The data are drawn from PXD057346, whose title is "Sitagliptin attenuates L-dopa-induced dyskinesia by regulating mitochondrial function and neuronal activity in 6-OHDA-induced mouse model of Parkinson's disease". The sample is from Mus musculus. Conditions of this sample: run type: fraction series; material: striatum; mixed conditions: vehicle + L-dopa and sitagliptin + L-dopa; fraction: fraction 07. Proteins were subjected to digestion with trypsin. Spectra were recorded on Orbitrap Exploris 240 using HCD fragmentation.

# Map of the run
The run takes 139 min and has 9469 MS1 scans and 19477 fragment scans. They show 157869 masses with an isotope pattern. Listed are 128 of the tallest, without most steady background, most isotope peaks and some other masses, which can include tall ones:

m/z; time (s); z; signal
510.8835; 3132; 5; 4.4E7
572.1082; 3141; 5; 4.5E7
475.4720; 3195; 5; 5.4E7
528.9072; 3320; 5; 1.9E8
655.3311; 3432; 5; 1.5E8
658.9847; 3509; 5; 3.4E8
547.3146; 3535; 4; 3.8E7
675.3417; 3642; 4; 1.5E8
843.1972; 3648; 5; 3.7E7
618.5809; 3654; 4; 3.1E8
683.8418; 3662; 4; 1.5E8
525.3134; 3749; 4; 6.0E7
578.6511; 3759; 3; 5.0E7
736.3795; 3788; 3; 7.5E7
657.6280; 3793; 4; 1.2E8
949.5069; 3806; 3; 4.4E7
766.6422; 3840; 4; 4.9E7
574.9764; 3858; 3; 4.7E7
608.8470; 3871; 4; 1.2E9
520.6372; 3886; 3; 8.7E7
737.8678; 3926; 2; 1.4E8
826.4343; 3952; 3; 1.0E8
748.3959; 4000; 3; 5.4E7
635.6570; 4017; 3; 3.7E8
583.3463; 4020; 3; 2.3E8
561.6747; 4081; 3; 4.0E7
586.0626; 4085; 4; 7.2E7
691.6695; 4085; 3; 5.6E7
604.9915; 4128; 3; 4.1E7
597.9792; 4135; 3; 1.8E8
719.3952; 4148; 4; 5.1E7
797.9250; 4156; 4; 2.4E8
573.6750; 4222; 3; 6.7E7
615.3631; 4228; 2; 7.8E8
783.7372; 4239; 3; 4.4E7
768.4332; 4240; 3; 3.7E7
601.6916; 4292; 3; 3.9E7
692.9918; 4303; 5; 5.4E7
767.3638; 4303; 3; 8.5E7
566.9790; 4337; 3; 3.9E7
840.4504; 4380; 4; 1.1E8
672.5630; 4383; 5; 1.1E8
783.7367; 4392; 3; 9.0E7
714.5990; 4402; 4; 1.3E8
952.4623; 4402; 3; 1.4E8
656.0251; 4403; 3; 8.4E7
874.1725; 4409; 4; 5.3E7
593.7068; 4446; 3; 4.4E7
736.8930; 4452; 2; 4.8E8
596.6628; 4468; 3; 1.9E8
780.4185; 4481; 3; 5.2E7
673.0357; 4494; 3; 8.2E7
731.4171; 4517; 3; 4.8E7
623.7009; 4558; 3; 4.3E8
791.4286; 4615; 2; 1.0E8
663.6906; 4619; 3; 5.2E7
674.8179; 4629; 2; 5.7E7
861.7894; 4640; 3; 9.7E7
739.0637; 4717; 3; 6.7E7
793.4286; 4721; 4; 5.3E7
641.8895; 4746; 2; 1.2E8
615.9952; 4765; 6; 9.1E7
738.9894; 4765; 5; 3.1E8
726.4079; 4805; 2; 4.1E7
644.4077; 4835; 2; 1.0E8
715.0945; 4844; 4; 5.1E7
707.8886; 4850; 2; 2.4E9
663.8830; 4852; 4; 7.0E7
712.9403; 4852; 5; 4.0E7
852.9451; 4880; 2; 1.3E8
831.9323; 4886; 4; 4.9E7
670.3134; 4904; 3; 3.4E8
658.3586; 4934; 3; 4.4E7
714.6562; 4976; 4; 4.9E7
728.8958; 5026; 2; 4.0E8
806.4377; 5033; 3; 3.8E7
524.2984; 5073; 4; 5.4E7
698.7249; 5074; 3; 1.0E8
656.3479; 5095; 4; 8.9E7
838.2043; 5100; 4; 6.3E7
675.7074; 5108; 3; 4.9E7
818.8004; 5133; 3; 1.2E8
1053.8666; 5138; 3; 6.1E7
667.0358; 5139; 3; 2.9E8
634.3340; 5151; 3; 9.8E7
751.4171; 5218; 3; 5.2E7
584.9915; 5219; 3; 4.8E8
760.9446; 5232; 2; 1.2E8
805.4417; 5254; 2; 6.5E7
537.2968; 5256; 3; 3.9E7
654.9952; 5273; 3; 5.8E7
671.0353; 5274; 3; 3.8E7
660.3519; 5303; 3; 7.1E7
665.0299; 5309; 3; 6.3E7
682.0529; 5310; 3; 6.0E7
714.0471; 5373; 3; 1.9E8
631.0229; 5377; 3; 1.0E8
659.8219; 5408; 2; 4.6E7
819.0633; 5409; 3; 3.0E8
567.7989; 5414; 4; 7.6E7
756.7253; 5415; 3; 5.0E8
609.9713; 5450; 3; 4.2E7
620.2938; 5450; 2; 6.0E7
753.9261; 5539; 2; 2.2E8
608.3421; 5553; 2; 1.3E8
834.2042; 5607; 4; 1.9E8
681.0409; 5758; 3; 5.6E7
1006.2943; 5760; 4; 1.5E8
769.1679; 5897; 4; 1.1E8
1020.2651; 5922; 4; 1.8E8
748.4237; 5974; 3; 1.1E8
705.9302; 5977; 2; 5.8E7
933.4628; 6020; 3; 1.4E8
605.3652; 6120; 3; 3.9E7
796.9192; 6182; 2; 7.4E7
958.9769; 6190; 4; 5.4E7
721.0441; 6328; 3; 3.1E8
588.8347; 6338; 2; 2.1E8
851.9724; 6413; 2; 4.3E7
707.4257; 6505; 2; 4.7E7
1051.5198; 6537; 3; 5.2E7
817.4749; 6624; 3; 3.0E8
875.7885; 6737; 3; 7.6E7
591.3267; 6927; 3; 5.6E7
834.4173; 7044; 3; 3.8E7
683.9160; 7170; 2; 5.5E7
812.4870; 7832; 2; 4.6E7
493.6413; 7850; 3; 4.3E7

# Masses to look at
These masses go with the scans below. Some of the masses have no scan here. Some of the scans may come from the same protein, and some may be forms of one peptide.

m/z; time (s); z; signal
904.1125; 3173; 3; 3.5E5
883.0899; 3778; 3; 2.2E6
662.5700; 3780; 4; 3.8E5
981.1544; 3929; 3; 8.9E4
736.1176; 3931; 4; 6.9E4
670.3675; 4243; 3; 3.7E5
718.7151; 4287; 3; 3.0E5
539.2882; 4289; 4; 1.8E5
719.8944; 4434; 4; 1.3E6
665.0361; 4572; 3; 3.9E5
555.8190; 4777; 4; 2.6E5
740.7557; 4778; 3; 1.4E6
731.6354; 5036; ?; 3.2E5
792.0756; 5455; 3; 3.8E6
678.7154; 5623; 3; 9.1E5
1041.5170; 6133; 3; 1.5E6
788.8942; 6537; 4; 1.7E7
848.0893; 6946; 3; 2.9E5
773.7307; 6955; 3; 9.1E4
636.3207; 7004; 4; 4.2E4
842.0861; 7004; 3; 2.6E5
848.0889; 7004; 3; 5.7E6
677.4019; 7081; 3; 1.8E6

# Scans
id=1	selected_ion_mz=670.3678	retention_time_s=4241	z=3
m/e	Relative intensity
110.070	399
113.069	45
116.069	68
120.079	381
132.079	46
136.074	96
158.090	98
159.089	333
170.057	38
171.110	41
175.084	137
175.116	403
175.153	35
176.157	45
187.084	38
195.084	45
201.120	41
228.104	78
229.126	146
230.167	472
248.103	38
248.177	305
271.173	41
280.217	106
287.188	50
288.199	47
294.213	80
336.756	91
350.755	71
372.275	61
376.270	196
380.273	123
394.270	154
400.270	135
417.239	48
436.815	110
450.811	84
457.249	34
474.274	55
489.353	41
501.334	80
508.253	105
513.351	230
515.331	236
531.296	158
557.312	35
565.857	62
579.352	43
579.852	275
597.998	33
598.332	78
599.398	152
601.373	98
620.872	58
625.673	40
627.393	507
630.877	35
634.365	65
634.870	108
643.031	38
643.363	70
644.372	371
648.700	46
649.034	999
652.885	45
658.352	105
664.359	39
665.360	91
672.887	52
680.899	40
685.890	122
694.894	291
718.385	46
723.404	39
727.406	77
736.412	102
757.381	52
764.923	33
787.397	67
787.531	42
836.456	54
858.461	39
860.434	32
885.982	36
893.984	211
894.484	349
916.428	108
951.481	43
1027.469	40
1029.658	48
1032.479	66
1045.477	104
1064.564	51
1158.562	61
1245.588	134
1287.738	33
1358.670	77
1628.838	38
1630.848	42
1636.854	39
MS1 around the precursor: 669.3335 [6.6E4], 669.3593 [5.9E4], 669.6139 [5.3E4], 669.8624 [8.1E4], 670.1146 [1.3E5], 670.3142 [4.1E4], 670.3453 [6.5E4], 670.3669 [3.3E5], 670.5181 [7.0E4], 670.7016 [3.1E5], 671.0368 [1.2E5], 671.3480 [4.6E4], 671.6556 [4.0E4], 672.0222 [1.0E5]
Peaks accounted for: [(175.116, "y1"), (288.199, "y2"), (474.274, "y3"), (294.213, "b1 2+"), (350.755, "b2 2+"), (787.531, "b3"), (394.270, "b3 2+"), (450.811, "b4 2+"), (1029.658, "b5"), (515.331, "b5 2+"), (579.852, "b6 2+"), (1287.738, "b7"), (644.372, "b7 2+"), (694.894, "b8 2+"), (158.090, "y1-NH3"), (271.173, "y2-NH3"), (457.249, "y3-NH3"), (229.126, "y3-NH3 2+"), (557.312, "y4-CH4SO"), (787.397, "y6-CH4SO"), (1045.477, "y8-CH4SO"), (1158.562, "y9-CH4SO"), (1245.588, "y10-CH4SO"), (1358.670, "y11-CH4SO"), (685.890, "b8-H2O 2+"), (649.034, "p-CH4SO 3+"), (664.359, "p-H2O 3+"), (159.089, "imm. W"), (230.167, "whole tag")]
Ranked matches: {"(tmt)-K(tmt)LSLEEETM(ox)WLR": 0.99}

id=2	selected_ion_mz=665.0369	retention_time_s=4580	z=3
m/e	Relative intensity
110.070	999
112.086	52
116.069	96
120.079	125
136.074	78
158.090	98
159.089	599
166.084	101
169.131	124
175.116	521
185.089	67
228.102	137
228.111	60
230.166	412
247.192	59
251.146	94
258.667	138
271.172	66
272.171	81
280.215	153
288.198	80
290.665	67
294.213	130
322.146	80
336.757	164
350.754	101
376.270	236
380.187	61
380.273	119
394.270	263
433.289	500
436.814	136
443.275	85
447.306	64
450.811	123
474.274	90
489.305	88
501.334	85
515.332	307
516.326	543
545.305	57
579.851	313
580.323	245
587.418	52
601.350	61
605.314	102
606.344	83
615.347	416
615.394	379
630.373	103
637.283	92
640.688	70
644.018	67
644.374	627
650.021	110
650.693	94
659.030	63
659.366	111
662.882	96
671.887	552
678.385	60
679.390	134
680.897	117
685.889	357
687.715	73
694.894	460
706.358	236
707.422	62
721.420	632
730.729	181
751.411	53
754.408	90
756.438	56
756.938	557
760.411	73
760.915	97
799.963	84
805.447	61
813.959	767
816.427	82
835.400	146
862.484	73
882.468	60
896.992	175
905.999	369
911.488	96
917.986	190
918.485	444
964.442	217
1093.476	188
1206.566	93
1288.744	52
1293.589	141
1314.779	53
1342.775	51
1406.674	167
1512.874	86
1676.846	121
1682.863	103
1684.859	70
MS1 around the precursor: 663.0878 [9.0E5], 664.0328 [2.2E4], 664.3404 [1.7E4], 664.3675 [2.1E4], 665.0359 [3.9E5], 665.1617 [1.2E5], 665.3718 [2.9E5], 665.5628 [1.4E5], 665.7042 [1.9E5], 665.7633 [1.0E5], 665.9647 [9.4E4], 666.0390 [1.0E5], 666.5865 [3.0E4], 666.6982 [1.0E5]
Compared with scan 1, this peptide measures about 15.99 Da lighter. The peaks in common include that scan's b4 2+, b5 2+, b6 2+, b7 2+, b8 2+, y1, y2 and y3.
Peaks accounted for: [(175.116, "y1"), (288.198, "y2"), (474.274, "y3"), (605.314, "y4"), (706.358, "y5"), (835.400, "y6"), (964.442, "y7"), (1093.476, "y8"), (1206.566, "y9"), (1293.589, "y10"), (1406.674, "y11"), (587.418, "b1"), (294.213, "b1 2+"), (350.754, "b2 2+"), (394.270, "b3 2+"), (450.811, "b4 2+"), (515.332, "b5 2+"), (579.851, "b6 2+"), (644.374, "b7 2+"), (694.894, "b8 2+"), (760.411, "b9 2+"), (158.090, "y1-NH3"), (271.172, "y2-NH3"), (685.889, "b8-H2O 2+"), (751.411, "b9-H2O 2+"), (659.030, "p-H2O 3+"), (112.086, "imm. R-NH3"), (159.089, "imm. W"), (230.166, "whole tag"), (659.366, "p-H2O 3+ iso1"), (760.915, "b9 2+ iso1")]
Ranked matches: {"(tmt)-K(tmt)LSLEEETMWLR": 0.99}

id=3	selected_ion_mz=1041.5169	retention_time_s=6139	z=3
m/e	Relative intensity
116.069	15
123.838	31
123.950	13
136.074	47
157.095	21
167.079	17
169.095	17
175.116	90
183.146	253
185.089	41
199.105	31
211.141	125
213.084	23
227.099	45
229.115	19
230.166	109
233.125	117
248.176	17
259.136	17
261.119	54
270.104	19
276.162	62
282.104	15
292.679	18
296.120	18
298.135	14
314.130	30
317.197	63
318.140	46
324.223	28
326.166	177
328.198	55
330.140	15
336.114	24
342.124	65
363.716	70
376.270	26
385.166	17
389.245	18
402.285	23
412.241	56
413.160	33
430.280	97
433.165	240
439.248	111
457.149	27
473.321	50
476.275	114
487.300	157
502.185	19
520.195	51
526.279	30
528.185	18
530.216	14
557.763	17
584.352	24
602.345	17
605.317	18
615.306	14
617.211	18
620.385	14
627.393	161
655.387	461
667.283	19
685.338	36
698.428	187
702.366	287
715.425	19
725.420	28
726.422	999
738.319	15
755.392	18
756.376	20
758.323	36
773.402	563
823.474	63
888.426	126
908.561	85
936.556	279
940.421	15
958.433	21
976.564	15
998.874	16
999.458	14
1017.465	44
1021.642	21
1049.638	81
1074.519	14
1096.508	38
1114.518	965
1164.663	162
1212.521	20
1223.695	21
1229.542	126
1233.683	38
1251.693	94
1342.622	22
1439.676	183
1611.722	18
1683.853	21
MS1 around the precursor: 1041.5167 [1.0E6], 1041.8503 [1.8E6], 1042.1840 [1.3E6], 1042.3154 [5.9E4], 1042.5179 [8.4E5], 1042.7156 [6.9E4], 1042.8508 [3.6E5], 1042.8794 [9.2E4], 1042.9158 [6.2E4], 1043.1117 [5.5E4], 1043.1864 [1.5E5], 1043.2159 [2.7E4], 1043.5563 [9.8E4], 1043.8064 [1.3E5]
Peaks accounted for: [(175.116, "y1"), (276.162, "y2"), (389.245, "y3"), (476.275, "y4"), (605.317, "y5"), (702.366, "y6"), (773.402, "y7"), (888.426, "y8"), (1017.465, "y9"), (1114.518, "y10"), (557.763, "y10 2+"), (1229.542, "y11"), (1342.622, "y12"), (1439.676, "y13"), (1611.722, "y15"), (317.197, "b1"), (430.280, "b2"), (487.300, "b3"), (584.352, "b4"), (655.387, "b5"), (726.422, "b6"), (823.474, "b7"), (936.556, "b8"), (1049.638, "b9"), (1164.663, "b10"), (1251.693, "b11"), (1683.853, "b15"), (259.136, "y2-NH3"), (685.338, "y6-NH3"), (755.392, "y7-H2O"), (756.376, "y7-NH3"), (999.458, "y9-H2O"), (1096.508, "y10-H2O"), (1212.521, "y11-NH3"), (1233.683, "b11-H2O"), (402.285, "a2"), (627.393, "a5"), (698.428, "a6"), (908.561, "a8"), (1021.642, "a9"), (1223.695, "a11"), (157.095, "internal-SP-CO"), (167.079, "internal-SP-H2O"), (169.095, "internal-PA"), (183.146, "internal-PI-CO"), (185.089, "internal-SP"), (199.105, "internal-PE-CO"), (211.141, "internal-PI"), (213.084, "internal-DP"), (227.099, "internal-PE"), (229.115, "internal-ID"), (233.125, "internal-PY-CO"), (261.119, "internal-PY"), (270.104, "internal-GDP"), (296.120, "internal-PES-H2O"), (298.135, "internal-APE"), (314.130, "internal-PES"), (318.140, "internal-PYG"), (324.223, "internal-PII"), (326.166, "internal-DPI"), (336.114, "internal-YGD"), (342.124, "internal-DPE"), (385.166, "internal-APES"), (413.160, "internal-PEDA"), (433.165, "internal-PYGD"), (439.248, "internal-PIID"), (457.149, "internal-DPED"), (526.279, "internal-PIIDS"), (530.216, "internal-PYGDP"), (667.283, "internal-PIDPED"), (136.074, "imm. Y"), (230.166, "whole tag")]
Ranked matches: {"(tmt)-SLGPAAPIIDSPYGDPIDPEDAPESITR": 0.99}

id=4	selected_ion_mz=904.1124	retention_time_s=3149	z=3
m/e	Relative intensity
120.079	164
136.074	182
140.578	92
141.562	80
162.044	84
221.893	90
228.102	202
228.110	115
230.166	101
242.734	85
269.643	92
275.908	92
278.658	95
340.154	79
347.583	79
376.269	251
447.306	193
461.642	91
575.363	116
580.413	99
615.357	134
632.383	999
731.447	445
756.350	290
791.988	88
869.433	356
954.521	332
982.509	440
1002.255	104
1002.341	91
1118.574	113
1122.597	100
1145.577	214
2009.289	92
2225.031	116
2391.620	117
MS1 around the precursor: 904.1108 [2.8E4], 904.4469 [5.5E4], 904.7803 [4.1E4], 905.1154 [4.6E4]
Peaks accounted for: [(376.269, "y1"), (447.306, "y2"), (575.363, "y3"), (632.383, "y4"), (731.447, "y5"), (756.350, "b7"), (869.433, "b8"), (982.509, "b9"), (1145.577, "b10"), (615.357, "y4-NH3"), (954.521, "a9"), (120.079, "imm. F"), (136.074, "imm. Y"), (230.166, "whole tag")]
Ranked matches: {"TSRPENAIIYSNNEDFQVGQAK(tmt)": 0.90}

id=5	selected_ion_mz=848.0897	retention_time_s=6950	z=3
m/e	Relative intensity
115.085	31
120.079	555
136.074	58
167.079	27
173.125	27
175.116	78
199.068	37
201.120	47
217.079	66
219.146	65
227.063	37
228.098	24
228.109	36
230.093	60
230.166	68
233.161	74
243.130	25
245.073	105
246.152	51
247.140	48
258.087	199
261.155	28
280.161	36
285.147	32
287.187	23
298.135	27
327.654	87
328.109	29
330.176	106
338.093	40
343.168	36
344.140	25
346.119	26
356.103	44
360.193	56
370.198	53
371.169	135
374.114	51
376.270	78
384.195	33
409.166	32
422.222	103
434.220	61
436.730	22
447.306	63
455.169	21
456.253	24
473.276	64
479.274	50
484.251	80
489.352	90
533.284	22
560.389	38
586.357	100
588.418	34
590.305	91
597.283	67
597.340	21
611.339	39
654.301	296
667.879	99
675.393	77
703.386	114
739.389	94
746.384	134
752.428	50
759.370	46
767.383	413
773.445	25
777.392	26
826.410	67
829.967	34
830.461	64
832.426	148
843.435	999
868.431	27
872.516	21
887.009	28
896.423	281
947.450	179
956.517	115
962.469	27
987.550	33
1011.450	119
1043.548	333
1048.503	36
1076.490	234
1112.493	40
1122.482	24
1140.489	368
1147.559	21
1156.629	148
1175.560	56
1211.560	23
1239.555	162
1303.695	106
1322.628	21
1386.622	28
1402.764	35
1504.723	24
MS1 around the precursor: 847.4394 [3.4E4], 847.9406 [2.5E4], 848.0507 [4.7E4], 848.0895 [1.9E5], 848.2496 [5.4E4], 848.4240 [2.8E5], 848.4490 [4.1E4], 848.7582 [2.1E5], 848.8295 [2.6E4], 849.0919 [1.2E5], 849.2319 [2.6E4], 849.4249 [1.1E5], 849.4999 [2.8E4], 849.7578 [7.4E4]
Peaks accounted for: [(175.116, "y1"), (246.152, "y2"), (360.193, "y3"), (473.276, "y4"), (586.357, "y5"), (746.384, "y6"), (843.435, "y7"), (422.222, "y7 2+"), (956.517, "y8"), (1043.548, "y9"), (1156.629, "y10"), (1303.695, "y11"), (1402.764, "y12"), (287.187, "b1"), (434.220, "b2"), (597.283, "b3"), (654.301, "b4"), (767.383, "b5"), (896.423, "b6"), (1011.450, "b7"), (1140.489, "b8"), (1239.555, "b9"), (1386.622, "b10"), (343.168, "y3-NH3"), (456.253, "y4-NH3"), (826.410, "y7-NH3"), (533.284, "b3-CH4SO"), (590.305, "b4-CH4SO"), (703.386, "b5-CH4SO"), (832.426, "b6-CH4SO"), (947.450, "b7-CH4SO"), (1076.490, "b8-CH4SO"), (1122.482, "b8-H2O"), (1175.560, "b9-CH4SO"), (1322.628, "b10-CH4SO"), (739.389, "a5"), (868.431, "a6"), (1112.493, "a8"), (1211.560, "a9"), (173.125, "internal-LS-CO"), (201.120, "internal-LS"), (217.079, "internal-EN(deam)-CO"), (219.146, "internal-VF-CO"), (227.063, "internal-EN(deam)-H2O"), (230.093, "internal-PC(cam)-CO"), (233.161, "internal-FL-CO"), (243.130, "internal-IE"), (245.073, "internal-EN(deam)"), (247.140, "internal-VF"), (258.087, "internal-PC(cam)"), (261.155, "internal-FL"), (344.140, "internal-N(deam)EV"), (356.103, "internal-EN(deam)E-H2O"), (371.169, "internal-LPC(cam)"), (374.114, "internal-EN(deam)E"), (484.251, "internal-LPC(cam)I"), (120.079, "imm. F"), (136.074, "imm. Y"), (230.166, "whole tag")]
Ranked matches: {"(tmt)-GM(ox)YGIEN(deam)EVFLSLPC(cam)ILNAR": 0.99}

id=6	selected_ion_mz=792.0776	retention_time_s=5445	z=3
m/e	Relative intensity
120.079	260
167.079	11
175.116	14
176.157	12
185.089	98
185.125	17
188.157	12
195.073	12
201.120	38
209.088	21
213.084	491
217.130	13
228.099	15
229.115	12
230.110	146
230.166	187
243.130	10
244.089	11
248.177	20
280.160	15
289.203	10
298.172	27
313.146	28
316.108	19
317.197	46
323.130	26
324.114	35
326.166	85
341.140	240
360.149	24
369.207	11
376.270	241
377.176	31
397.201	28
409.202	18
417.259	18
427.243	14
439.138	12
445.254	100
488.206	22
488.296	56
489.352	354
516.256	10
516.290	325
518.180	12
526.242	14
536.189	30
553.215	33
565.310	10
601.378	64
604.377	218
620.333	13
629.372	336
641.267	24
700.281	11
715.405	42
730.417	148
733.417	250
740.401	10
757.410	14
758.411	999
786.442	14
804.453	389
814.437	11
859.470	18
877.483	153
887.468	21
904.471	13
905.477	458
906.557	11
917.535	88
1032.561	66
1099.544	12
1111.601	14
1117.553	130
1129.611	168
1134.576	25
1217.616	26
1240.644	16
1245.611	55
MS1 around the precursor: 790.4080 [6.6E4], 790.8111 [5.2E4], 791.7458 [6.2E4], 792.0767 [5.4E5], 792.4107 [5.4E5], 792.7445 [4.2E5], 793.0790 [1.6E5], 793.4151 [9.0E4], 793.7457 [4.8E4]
Peaks accounted for: [(376.270, "y1"), (489.352, "y2"), (604.377, "y3"), (733.417, "y4"), (804.453, "y5"), (917.535, "y6"), (1032.561, "y7"), (1129.611, "y8"), (565.310, "y8 2+"), (317.197, "b1"), (445.254, "b2"), (516.290, "b3"), (629.372, "b4"), (758.411, "b5"), (905.477, "b6"), (1117.553, "b8"), (1245.611, "b9"), (715.405, "y4-H2O"), (786.442, "y5-H2O"), (1111.601, "y8-H2O"), (1240.644, "y9-NH3"), (620.333, "y9-H2O 2+"), (427.243, "b2-H2O"), (740.401, "b5-H2O"), (887.468, "b6-H2O"), (1099.544, "b8-H2O"), (289.203, "a1"), (417.259, "a2"), (488.296, "a3"), (601.378, "a4"), (730.417, "a5"), (877.483, "a6"), (1217.616, "a9"), (185.089, "internal-PD-CO"), (185.125, "internal-AL"), (201.120, "internal-DI-CO"), (213.084, "internal-PD"), (229.115, "internal-DI"), (243.130, "internal-LE"), (244.089, "internal-DQ"), (316.108, "internal-AED"), (326.166, "internal-PDI"), (341.140, "internal-PDQ"), (360.149, "internal-FPD"), (397.201, "internal-PDIA"), (488.206, "internal-FPDQ"), (526.242, "internal-PDIAE"), (553.215, "internal-PDQPD"), (641.267, "internal-PDIAED"), (120.079, "imm. F"), (230.166, "whole tag")]
Ranked matches: {"(tmt)-SQALEFPDQPDIAEDLK(tmt)": 0.99}

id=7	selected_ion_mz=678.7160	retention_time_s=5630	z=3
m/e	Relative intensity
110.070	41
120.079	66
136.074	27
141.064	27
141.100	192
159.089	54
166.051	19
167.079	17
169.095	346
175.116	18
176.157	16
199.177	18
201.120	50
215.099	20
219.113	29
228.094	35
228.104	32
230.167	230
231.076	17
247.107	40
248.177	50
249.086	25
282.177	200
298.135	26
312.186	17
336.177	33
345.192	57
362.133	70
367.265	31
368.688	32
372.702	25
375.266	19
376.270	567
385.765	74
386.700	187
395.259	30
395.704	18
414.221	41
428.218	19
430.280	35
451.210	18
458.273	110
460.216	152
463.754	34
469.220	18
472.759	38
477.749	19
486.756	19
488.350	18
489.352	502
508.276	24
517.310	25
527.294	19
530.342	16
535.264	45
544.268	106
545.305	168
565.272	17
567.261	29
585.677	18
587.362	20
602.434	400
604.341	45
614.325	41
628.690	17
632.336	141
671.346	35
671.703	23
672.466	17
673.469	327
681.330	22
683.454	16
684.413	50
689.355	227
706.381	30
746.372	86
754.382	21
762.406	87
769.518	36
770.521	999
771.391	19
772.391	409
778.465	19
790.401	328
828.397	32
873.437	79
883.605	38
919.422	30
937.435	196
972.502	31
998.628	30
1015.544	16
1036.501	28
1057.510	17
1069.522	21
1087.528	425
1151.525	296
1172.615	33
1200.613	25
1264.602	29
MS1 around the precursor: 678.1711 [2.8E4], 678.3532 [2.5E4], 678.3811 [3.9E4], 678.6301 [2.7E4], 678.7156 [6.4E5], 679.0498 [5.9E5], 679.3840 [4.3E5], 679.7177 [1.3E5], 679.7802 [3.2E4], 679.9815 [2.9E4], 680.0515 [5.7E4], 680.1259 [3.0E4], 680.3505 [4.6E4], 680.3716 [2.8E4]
Peaks accounted for: [(376.270, "y1"), (489.352, "y2"), (602.434, "y3"), (673.469, "y4"), (770.521, "y5"), (385.765, "y5 2+"), (883.605, "y6"), (998.628, "y7"), (345.192, "b1"), (458.273, "b2"), (545.305, "b3"), (632.336, "b4"), (689.355, "b5"), (790.401, "b6"), (937.435, "b7"), (1036.501, "b8"), (1151.525, "b9"), (1264.602, "b10"), (527.294, "b3-H2O"), (614.325, "b4-H2O"), (671.346, "b5-H2O"), (772.391, "b6-H2O"), (873.437, "b7-CH4SO"), (919.422, "b7-H2O"), (972.502, "b8-CH4SO"), (1087.528, "b9-CH4SO"), (1200.613, "b10-CH4SO"), (430.280, "a2"), (517.310, "a3"), (604.341, "a4"), (762.406, "a6"), (141.100, "internal-PA-CO"), (169.095, "internal-PA"), (201.120, "internal-LS"), (215.099, "internal-VD"), (219.113, "internal-M(ox)V-CO"), (231.076, "internal-TM(ox)-H2O"), (247.107, "internal-M(ox)V"), (249.086, "internal-TM(ox)"), (282.177, "internal-IPA"), (362.133, "internal-M(ox)VD"), (395.259, "internal-IPAL"), (230.167, "whole tag")]
Ranked matches: {"(tmt)-DLSSGTM(ox)VDIPALIK(tmt)": 0.99}

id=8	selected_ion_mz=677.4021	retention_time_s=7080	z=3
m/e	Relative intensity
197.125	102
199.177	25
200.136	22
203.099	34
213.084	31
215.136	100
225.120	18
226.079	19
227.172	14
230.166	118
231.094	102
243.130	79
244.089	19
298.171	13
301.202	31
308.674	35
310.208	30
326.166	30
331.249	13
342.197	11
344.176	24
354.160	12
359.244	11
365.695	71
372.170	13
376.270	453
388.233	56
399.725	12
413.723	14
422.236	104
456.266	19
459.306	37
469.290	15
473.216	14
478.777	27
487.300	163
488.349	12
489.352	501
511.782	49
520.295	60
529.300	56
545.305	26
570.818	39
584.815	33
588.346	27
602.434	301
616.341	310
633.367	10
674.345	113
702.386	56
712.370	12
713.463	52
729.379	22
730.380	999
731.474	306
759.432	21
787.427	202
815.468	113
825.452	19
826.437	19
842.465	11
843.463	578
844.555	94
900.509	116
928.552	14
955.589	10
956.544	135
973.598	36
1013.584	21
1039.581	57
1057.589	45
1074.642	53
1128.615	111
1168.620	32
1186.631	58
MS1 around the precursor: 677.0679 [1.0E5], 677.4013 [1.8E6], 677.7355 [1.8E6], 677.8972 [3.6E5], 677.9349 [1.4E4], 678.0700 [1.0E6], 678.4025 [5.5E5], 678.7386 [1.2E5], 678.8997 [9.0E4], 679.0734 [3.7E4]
Peaks accounted for: [(376.270, "y1"), (489.352, "y2"), (602.434, "y3"), (731.474, "y4"), (844.555, "y5"), (973.598, "y6"), (1074.642, "y7"), (301.202, "b1"), (388.233, "b2"), (487.300, "b3"), (616.341, "b4"), (730.380, "b5"), (843.463, "b6"), (956.544, "b7"), (1057.589, "b8"), (1186.631, "b9"), (359.244, "y1-NH3"), (713.463, "y4-H2O"), (955.589, "y6-H2O"), (469.290, "b3-H2O"), (712.370, "b5-H2O"), (825.452, "b6-H2O"), (826.437, "b6-NH3"), (1039.581, "b8-H2O"), (1168.620, "b9-H2O"), (459.306, "a3"), (588.346, "a4"), (702.386, "a5"), (815.468, "a6"), (928.552, "a7"), (197.125, "internal-LT-H2O"), (199.177, "internal-LL-CO"), (203.099, "internal-TE-CO"), (213.084, "internal-TE-H2O"), (215.136, "internal-LT"), (225.120, "internal-EI-H2O"), (226.079, "internal-EN-H2O"), (227.172, "internal-LL"), (231.094, "internal-TE"), (243.130, "internal-EI"), (244.089, "internal-EN"), (326.166, "internal-LTE-H2O"), (344.176, "internal-LTE"), (354.160, "internal-EIE-H2O"), (372.170, "internal-EIE"), (473.216, "internal-TEIE"), (230.166, "whole tag")]
Ranked matches: {"(tmt)-ASVENLLTEIEILK(tmt)": 0.99}

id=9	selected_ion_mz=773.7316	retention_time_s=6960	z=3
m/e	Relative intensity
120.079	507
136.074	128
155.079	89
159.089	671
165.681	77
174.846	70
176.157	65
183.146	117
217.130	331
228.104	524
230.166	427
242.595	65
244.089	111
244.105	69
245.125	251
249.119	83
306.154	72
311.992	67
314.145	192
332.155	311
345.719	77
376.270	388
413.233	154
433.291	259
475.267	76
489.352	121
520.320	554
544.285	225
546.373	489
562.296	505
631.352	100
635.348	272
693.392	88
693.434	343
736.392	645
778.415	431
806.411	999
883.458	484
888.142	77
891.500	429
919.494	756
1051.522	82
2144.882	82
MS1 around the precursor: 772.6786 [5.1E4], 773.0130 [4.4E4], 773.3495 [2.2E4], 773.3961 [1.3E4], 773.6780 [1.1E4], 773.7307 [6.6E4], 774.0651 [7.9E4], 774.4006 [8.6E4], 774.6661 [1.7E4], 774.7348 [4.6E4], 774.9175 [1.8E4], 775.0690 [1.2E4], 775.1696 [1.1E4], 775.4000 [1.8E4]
Peaks accounted for: [(376.270, "y1"), (433.291, "y2"), (520.320, "y3"), (635.348, "y4"), (736.392, "y5"), (883.458, "y6"), (475.267, "b3"), (562.296, "b4"), (806.411, "b6"), (919.494, "b7"), (1051.522, "y7-H2O"), (544.285, "b4-H2O"), (778.415, "a6"), (891.500, "a7"), (217.130, "internal-PF-CO"), (245.125, "internal-PF"), (249.119, "internal-FT"), (314.145, "internal-SPF-H2O"), (332.155, "internal-SPF"), (120.079, "imm. F"), (159.089, "imm. W"), (230.166, "whole tag")]
Ranked matches: {"(tmt)-TGSSPFLPFSWFTDSGK(tmt)": 0.99}

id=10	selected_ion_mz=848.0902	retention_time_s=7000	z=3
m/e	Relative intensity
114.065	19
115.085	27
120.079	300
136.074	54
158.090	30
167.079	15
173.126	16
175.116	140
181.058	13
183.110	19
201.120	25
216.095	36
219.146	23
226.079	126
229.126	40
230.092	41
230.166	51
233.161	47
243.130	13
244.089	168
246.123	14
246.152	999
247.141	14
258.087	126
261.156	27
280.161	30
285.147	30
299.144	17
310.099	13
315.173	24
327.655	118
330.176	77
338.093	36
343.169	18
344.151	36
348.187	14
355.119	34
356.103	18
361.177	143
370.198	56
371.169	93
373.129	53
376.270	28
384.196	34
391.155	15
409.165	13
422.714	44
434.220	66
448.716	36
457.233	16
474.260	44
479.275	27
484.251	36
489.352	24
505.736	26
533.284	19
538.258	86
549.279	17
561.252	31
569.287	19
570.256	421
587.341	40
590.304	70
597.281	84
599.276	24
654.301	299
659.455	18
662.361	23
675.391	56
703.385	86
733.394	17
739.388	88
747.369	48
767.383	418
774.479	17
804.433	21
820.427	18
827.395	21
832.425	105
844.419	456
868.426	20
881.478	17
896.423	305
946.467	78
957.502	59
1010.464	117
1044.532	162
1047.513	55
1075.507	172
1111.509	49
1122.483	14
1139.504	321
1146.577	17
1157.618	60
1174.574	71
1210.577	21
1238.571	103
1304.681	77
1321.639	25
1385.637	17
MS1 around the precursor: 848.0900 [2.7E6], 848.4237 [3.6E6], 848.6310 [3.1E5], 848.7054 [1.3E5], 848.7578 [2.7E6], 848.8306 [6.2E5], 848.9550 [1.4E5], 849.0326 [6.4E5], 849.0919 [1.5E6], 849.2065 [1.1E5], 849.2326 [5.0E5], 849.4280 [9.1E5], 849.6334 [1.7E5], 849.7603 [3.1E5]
Same precursor as scan 5. A modification may sit on another residue here, which would move the fragments between the two sites. The peaks in common include scan 5's b2, b3, b4, b5, b6, y1 and y2.
Peaks accounted for: [(175.116, "y1"), (246.152, "y2"), (361.177, "y3"), (474.260, "y4"), (587.341, "y5"), (747.369, "y6"), (844.419, "y7"), (422.714, "y7 2+"), (957.502, "y8"), (1044.532, "y9"), (1157.618, "y10"), (1304.681, "y11"), (434.220, "b2"), (597.281, "b3"), (654.301, "b4"), (767.383, "b5"), (896.423, "b6"), (1010.464, "b7"), (1139.504, "b8"), (1238.571, "b9"), (1385.637, "b10"), (158.090, "y1-NH3"), (229.126, "y2-NH3"), (343.169, "y3-H2O"), (344.151, "y3-NH3"), (457.233, "y4-NH3"), (827.395, "y7-NH3"), (533.284, "b3-CH4SO"), (590.304, "b4-CH4SO"), (703.385, "b5-CH4SO"), (832.425, "b6-CH4SO"), (946.467, "b7-CH4SO"), (1075.507, "b8-CH4SO"), (1122.483, "b8-NH3"), (1174.574, "b9-CH4SO"), (1321.639, "b10-CH4SO"), (569.287, "a3"), (739.388, "a5"), (868.426, "a6"), (1111.509, "a8"), (1210.577, "a9"), (173.126, "internal-LS-CO"), (183.110, "internal-LS-H2O"), (201.120, "internal-LS"), (216.095, "internal-EN-CO"), (219.146, "internal-VF-CO"), (226.079, "internal-EN-H2O"), (230.092, "internal-PC(cam)-CO"), (233.161, "internal-FL-CO"), (243.130, "internal-IE"), (244.089, "internal-EN"), (247.141, "internal-VF"), (258.087, "internal-PC(cam)"), (261.156, "internal-FL"), (330.176, "internal-FLS-H2O"), (348.187, "internal-FLS"), (355.119, "internal-ENE-H2O"), (371.169, "internal-LPC(cam)"), (373.129, "internal-ENE"), (484.251, "internal-LPC(cam)I"), (599.276, "internal-PC(cam)ILN(deam)"), (120.079, "imm. F"), (136.074, "imm. Y"), (230.166, "whole tag")]
Ranked matches: {"(tmt)-GM(ox)YGIENEVFLSLPC(cam)ILN(deam)AR": 0.99}

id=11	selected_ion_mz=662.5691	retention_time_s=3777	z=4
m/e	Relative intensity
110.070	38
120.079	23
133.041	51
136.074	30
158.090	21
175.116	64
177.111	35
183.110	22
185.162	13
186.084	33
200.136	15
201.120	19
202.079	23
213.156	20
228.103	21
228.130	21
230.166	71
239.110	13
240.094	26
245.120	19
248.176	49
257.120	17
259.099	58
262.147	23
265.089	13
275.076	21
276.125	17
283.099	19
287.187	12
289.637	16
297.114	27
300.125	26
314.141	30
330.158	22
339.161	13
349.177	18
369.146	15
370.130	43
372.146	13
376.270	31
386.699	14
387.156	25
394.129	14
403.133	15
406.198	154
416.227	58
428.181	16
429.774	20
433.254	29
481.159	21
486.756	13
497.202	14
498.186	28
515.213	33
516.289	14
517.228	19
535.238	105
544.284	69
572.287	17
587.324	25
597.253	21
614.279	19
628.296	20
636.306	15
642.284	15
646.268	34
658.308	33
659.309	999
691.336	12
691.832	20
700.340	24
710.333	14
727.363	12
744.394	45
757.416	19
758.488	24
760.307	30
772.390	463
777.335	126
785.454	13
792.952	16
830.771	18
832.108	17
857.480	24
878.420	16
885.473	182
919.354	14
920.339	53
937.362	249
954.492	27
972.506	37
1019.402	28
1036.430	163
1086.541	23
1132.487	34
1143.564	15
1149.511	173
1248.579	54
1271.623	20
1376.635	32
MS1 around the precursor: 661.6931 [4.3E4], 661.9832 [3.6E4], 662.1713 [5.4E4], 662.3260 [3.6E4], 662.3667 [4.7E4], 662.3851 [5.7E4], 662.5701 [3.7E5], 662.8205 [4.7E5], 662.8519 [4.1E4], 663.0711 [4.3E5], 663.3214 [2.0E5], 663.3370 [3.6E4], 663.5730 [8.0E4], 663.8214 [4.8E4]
Peaks accounted for: [(175.116, "y1"), (262.147, "y2"), (349.177, "y3"), (406.198, "y4"), (535.238, "y5"), (777.335, "y7"), (937.362, "y8"), (1036.430, "y9"), (1149.511, "y10"), (1248.579, "y11"), (1376.635, "y12"), (287.187, "b1"), (416.227, "b2"), (544.284, "b3"), (659.309, "b4"), (772.390, "b5"), (885.473, "b6"), (972.506, "b7"), (1086.541, "b8"), (1143.564, "b9"), (1271.623, "b10"), (158.090, "y1-NH3"), (245.120, "y2-NH3"), (517.228, "y5-H2O"), (646.268, "y6-NH3"), (760.307, "y7-NH3"), (919.354, "y8-H2O"), (920.339, "y8-NH3"), (1019.402, "y9-NH3"), (1132.487, "y10-NH3"), (642.284, "b4-NH3"), (954.492, "b7-H2O"), (516.289, "a3"), (744.394, "a5"), (857.480, "a6"), (658.308, "p-NH3 4+"), (183.110, "internal-IS-H2O"), (185.162, "internal-VL-CO"), (186.084, "internal-GQ"), (200.136, "internal-QV-CO"), (201.120, "internal-IS"), (202.079, "internal-SN"), (213.156, "internal-VL"), (228.130, "internal-QV"), (257.120, "internal-QQ"), (259.099, "internal-SNG"), (275.076, "internal-C(cam)N"), (300.125, "internal-NGQ"), (314.141, "internal-GQQ"), (372.146, "internal-NQE"), (387.156, "internal-SNGQ"), (403.133, "internal-C(cam)NQ"), (428.181, "internal-NGQQ"), (133.041, "imm. C(cam)"), (230.166, "whole tag")]
Ranked matches: {"(tmt)-GEQDLISNGQQVLVC(cam)NQEGSSR": 0.99}

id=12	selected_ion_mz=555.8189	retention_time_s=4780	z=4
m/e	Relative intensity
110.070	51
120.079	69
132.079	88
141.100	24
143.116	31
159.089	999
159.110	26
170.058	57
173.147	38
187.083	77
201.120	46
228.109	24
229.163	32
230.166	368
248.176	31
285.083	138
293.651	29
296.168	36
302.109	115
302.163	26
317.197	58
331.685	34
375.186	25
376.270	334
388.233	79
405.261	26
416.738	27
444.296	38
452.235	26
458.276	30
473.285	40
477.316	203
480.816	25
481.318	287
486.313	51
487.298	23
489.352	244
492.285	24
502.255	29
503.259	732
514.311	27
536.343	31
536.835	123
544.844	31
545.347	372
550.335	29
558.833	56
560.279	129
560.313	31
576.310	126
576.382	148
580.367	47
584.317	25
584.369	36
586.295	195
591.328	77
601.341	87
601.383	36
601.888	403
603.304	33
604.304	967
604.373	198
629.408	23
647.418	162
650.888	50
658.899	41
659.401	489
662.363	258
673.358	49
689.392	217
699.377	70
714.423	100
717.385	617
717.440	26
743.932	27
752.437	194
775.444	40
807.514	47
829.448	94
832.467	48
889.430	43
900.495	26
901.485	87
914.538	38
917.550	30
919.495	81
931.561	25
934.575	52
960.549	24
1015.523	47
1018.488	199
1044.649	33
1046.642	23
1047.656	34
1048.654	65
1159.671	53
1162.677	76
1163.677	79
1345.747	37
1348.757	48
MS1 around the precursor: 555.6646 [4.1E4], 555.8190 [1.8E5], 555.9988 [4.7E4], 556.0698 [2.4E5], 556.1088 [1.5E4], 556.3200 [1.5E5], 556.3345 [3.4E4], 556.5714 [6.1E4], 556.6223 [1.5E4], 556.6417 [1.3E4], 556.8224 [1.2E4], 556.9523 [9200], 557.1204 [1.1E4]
Peaks accounted for: [(376.270, "y1"), (489.352, "y2"), (604.373, "y3"), (481.318, "y4 2+"), (545.347, "y5 2+"), (601.888, "y6 2+"), (659.401, "y7 2+"), (752.437, "y8 2+"), (317.197, "b1"), (388.233, "b2"), (503.259, "b3"), (604.304, "b4"), (717.385, "b5"), (1018.488, "b7"), (536.343, "y5-H2O 2+"), (536.835, "y5-NH3 2+"), (650.888, "y7-NH3 2+"), (743.932, "y8-NH3 2+"), (586.295, "b4-H2O"), (699.377, "b5-H2O"), (576.310, "a4"), (689.392, "a5"), (302.109, "internal-WD"), (473.285, "internal-K(tmt)D"), (486.313, "internal-QK(tmt)"), (601.341, "internal-QK(tmt)D"), (714.423, "internal-DIQK(tmt)"), (159.089, "imm. W"), (230.166, "whole tag")]
Ranked matches: {"(tmt)-SADTLWDIQK(tmt)DLK(tmt)": 0.99}

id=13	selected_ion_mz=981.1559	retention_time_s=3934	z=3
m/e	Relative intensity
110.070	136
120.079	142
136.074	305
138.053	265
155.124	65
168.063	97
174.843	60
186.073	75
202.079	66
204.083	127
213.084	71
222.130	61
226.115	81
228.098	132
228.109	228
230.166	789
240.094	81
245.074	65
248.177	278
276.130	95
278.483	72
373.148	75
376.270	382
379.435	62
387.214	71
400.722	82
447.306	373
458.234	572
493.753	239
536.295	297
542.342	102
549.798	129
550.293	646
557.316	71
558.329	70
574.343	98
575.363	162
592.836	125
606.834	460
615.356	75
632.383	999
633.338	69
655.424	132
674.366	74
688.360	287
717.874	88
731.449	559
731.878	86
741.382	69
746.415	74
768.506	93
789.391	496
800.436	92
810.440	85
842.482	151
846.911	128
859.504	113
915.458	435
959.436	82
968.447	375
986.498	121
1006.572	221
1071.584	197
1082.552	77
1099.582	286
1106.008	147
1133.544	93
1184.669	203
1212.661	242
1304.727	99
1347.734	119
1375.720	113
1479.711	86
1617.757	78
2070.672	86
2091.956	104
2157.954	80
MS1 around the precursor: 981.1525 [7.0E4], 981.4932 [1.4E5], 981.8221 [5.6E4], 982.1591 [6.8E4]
Relative to scan 4, this peptide measures about 231.13 Da heavier. Shared peaks include scan 4's y1, y2, y3, y4 and y5.
Peaks accounted for: [(376.270, "y1"), (447.306, "y2"), (575.363, "y3"), (632.383, "y4"), (731.449, "y5"), (859.504, "y6"), (1006.572, "y7"), (1479.711, "y11"), (574.343, "b3"), (800.436, "b5"), (400.722, "b5 2+"), (915.458, "b6"), (458.234, "b6 2+"), (986.498, "b7"), (493.753, "b7 2+"), (1099.582, "b8"), (550.293, "b8 2+"), (1212.661, "b9"), (606.834, "b9 2+"), (1375.720, "b10"), (688.360, "b10 2+"), (731.878, "b11 2+"), (789.391, "b12 2+"), (968.447, "b15 2+"), (1106.008, "b17 2+"), (615.356, "y4-NH3"), (842.482, "y6-NH3"), (557.316, "b3-NH3"), (1082.552, "b8-NH3"), (959.436, "b15-H2O 2+"), (1071.584, "a8"), (1184.669, "a9"), (1347.734, "a10"), (245.074, "internal-EN(deam)"), (276.130, "internal-FQ"), (120.079, "imm. F"), (136.074, "imm. Y"), (230.166, "whole tag")]
Ranked matches: {"(tmt)-TSRPEN(deam)AIIYSN(deam)NEDFQVGQAK(tmt)": 0.95}

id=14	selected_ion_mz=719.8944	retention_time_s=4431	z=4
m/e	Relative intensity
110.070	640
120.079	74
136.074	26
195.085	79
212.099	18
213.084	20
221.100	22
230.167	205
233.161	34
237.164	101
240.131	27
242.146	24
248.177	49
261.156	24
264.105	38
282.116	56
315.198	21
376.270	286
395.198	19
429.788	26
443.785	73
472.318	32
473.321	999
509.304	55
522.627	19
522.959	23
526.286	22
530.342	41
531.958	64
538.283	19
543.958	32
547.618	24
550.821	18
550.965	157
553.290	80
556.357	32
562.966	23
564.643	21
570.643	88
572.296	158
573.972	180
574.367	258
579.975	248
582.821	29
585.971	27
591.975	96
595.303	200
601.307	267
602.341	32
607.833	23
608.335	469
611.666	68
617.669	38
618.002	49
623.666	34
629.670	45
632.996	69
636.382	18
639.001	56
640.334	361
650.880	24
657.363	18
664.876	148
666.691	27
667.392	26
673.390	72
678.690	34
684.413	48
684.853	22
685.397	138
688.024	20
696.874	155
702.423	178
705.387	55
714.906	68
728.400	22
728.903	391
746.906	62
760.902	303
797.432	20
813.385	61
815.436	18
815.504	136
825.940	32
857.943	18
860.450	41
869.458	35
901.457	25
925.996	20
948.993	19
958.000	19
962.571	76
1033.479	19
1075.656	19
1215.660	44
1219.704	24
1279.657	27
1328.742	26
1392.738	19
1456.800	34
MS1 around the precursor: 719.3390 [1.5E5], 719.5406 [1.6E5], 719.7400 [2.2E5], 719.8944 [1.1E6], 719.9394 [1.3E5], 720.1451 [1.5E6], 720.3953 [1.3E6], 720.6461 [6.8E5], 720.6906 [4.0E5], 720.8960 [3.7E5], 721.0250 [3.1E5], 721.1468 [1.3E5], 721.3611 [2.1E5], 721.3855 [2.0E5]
Peaks accounted for: [(376.270, "y1"), (473.321, "y2"), (237.164, "y2 2+"), (574.367, "y3"), (702.423, "y4"), (815.504, "y5"), (962.571, "y6"), (1075.656, "y7"), (1219.704, "y9"), (443.785, "b4 2+"), (509.304, "b5 2+"), (582.821, "b6 2+"), (1279.657, "b7"), (640.334, "b7 2+"), (1392.738, "b8"), (696.874, "b8 2+"), (760.902, "b9 2+"), (553.290, "b10 3+"), (857.943, "b11 2+"), (572.296, "b11 3+"), (901.457, "b12 2+"), (601.307, "b12 3+"), (958.000, "b13 2+"), (639.001, "b13 3+"), (688.024, "b14 3+"), (556.357, "y3-H2O"), (684.413, "y4-H2O"), (685.397, "y4-NH3"), (1215.660, "b7-CH4SO"), (1328.742, "b8-CH4SO"), (1456.800, "b9-CH4SO"), (948.993, "b13-H2O 2+"), (195.085, "internal-HG"), (233.161, "internal-LF-CO"), (242.146, "internal-LQ"), (261.156, "internal-LF"), (264.105, "internal-HGS-H2O"), (282.116, "internal-HGS"), (395.198, "internal-HGSL"), (110.070, "imm. H"), (120.079, "imm. F"), (230.167, "whole tag")]
Ranked matches: {"(tmt)-LK(tmt)GEMM(ox)DLQHGSLFLQTPK(tmt)": 0.90, "(tmt)-LK(tmt)GEM(ox)MDLQHGSLFLQTPK(tmt)": 0.05}
These differ only in where the modification sits.

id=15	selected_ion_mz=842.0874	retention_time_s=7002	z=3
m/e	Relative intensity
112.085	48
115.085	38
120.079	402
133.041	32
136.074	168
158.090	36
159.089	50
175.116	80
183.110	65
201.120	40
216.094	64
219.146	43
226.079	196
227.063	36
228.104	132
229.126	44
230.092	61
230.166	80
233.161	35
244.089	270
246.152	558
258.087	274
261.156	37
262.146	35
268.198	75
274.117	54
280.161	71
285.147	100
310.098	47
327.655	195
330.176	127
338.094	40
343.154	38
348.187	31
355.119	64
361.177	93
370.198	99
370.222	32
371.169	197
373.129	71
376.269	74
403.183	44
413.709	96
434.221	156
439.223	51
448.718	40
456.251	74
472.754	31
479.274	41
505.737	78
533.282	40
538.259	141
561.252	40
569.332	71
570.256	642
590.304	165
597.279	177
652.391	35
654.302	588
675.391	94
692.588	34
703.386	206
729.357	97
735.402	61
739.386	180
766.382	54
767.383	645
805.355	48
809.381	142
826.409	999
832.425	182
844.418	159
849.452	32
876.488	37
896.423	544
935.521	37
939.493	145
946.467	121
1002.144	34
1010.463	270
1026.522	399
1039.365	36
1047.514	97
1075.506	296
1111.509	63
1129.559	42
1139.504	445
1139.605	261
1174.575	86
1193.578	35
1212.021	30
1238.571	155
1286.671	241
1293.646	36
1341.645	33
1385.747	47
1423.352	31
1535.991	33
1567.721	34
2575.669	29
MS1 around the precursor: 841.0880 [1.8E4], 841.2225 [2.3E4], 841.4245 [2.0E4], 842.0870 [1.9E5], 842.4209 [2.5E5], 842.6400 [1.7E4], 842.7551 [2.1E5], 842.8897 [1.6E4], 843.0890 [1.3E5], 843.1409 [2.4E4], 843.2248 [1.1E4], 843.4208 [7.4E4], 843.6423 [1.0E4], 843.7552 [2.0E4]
Compared with scan 5, the neutral mass is about 18.01 Da lighter. Shared peaks include that scan's b2, b3, b4, b5, b6, y1 and y2.
Peaks accounted for: [(175.116, "y1"), (246.152, "y2"), (456.251, "y4"), (569.332, "y5"), (729.357, "y6"), (826.409, "y7"), (413.709, "y7 2+"), (939.493, "y8"), (1026.522, "y9"), (1139.605, "y10"), (1286.671, "y11"), (1385.747, "y12"), (434.221, "b2"), (597.279, "b3"), (654.302, "b4"), (767.383, "b5"), (896.423, "b6"), (1010.463, "b7"), (1139.504, "b8"), (1238.571, "b9"), (158.090, "y1-NH3"), (229.126, "y2-NH3"), (439.223, "y4-NH3"), (809.381, "y7-NH3"), (370.222, "b2-CH4SO"), (533.282, "b3-CH4SO"), (590.304, "b4-CH4SO"), (703.386, "b5-CH4SO"), (832.425, "b6-CH4SO"), (946.467, "b7-CH4SO"), (1075.506, "b8-CH4SO"), (1174.575, "b9-CH4SO"), (739.386, "a5"), (1111.509, "a8"), (183.110, "internal-LS-H2O"), (201.120, "internal-LS"), (216.094, "internal-EN-CO"), (226.079, "internal-EN-H2O"), (230.092, "internal-PC(cam)-CO"), (233.161, "internal-FL-CO"), (244.089, "internal-EN"), (258.087, "internal-PC(cam)"), (261.156, "internal-FL"), (274.117, "internal-C(cam)I"), (330.176, "internal-FLS-H2O"), (343.154, "internal-NEV"), (348.187, "internal-FLS"), (355.119, "internal-ENE-H2O"), (371.169, "internal-LPC(cam)"), (373.129, "internal-ENE"), (112.085, "imm. R-NH3"), (120.079, "imm. F"), (133.041, "imm. C(cam)"), (136.074, "imm. Y"), (230.166, "whole tag")]
Ranked matches: {"(tmt)-GM(ox)YGIENEVFLSLPC(cam)ILN(-nh3)AR": 0.75}

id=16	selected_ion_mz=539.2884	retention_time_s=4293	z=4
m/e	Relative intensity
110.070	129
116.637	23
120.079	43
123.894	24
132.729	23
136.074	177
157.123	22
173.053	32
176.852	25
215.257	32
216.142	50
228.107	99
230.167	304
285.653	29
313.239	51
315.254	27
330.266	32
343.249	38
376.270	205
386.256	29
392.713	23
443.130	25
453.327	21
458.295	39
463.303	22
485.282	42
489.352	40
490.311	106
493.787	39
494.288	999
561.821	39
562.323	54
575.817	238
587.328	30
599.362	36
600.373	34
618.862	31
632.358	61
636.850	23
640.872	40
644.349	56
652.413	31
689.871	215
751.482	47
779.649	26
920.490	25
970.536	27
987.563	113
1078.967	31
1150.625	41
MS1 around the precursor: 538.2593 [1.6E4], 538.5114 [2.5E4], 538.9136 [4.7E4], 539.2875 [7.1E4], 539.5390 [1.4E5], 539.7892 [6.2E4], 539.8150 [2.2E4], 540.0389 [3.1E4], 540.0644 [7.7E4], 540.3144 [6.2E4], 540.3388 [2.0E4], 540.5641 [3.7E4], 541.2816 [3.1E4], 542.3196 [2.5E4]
Peaks accounted for: [(376.270, "y1"), (490.311, "y2"), (343.249, "b1"), (987.563, "b6"), (494.288, "b6 2+"), (1150.625, "b7"), (575.817, "b7 2+"), (632.358, "b8 2+"), (689.871, "b9 2+"), (587.328, "y3-NH3"), (644.349, "y4-NH3"), (970.536, "b6-NH3"), (485.282, "b6-H2O 2+"), (315.254, "a1"), (173.053, "internal-N(deam)G"), (136.074, "imm. Y"), (230.167, "whole tag")]
Ranked matches: {"(tmt)-LRPIYDYLDN(deam)GNNK(tmt)": 0.85}

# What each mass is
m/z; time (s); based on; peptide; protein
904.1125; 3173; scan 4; TSRPENAIIYSNNEDFQVGQAK(tmt); Tkt
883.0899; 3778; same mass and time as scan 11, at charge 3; (tmt)-GEQDLISNGQQVLVC(cam)NQEGSSR; Naxd
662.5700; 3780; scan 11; (tmt)-GEQDLISNGQQVLVC(cam)NQEGSSR; Naxd
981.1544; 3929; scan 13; (tmt)-TSRPEN(deam)AIIYSN(deam)NEDFQVGQAK(tmt); Tkt
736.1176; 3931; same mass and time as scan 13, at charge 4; (tmt)-TSRPEN(deam)AIIYSN(deam)NEDFQVGQAK(tmt); Tkt
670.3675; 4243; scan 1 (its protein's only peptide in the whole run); (tmt)-K(tmt)LSLEEETM(ox)WLR; Naa25 (rests on one peptide)
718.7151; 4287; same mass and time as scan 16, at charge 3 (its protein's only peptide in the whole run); (tmt)-LRPIYDYLDN(deam)GNNK(tmt); Naa25 (rests on one peptide)
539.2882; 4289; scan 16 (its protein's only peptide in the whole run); (tmt)-LRPIYDYLDN(deam)GNNK(tmt); Naa25 (rests on one peptide)
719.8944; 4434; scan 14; (tmt)-LK(tmt)GEMM(ox)DLQHGSLFLQTPK(tmt) (site uncertain); Ldhb
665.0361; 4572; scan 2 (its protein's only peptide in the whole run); (tmt)-K(tmt)LSLEEETMWLR; Naa25 (rests on one peptide)
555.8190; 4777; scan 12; (tmt)-SADTLWDIQK(tmt)DLK(tmt); Ldhb
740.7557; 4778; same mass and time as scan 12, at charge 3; (tmt)-SADTLWDIQK(tmt)DLK(tmt); Ldhb
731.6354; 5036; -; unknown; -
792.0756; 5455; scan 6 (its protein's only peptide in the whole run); (tmt)-SQALEFPDQPDIAEDLK(tmt); Camkk2 (rests on one peptide)
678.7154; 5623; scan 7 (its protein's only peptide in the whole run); (tmt)-DLSSGTM(ox)VDIPALIK(tmt); Dapk1 (rests on one peptide)
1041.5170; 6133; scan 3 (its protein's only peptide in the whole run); (tmt)-SLGPAAPIIDSPYGDPIDPEDAPESITR; Cstf2t (rests on one peptide)
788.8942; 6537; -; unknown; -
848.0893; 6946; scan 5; (tmt)-GM(ox)YGIEN(deam)EVFLSLPC(cam)ILNAR; Ldhb
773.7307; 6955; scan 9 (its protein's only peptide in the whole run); (tmt)-TGSSPFLPFSWFTDSGK(tmt); Samd14 (rests on one peptide)
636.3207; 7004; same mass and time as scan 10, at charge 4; (tmt)-GM(ox)YGIENEVFLSLPC(cam)ILN(deam)AR; Ldhb
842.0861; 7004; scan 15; (tmt)-GM(ox)YGIENEVFLSLPC(cam)ILN(-nh3)AR (uncertain); Ldhb, if the peptide is right
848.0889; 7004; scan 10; (tmt)-GM(ox)YGIENEVFLSLPC(cam)ILN(deam)AR; Ldhb
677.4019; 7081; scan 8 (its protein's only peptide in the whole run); (tmt)-ASVENLLTEIEILK(tmt); Ulk3 (rests on one peptide)

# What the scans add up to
- Scans 1, 2 and 16: 2 peptides of N-alpha-acetyltransferase 25, NatB auxiliary subunit (Naa25, Q8BWZ3). These scans cover residues 15-28 and 677-688 of its 972 residues.
- Scans 5, 10, 12 and 14: 3 peptides of L-lactate dehydrogenase B chain (Ldhb, P16125). These scans cover residues 59-77, 280-299 and 320-332 of its 334 residues. Scan 15 may belong here too.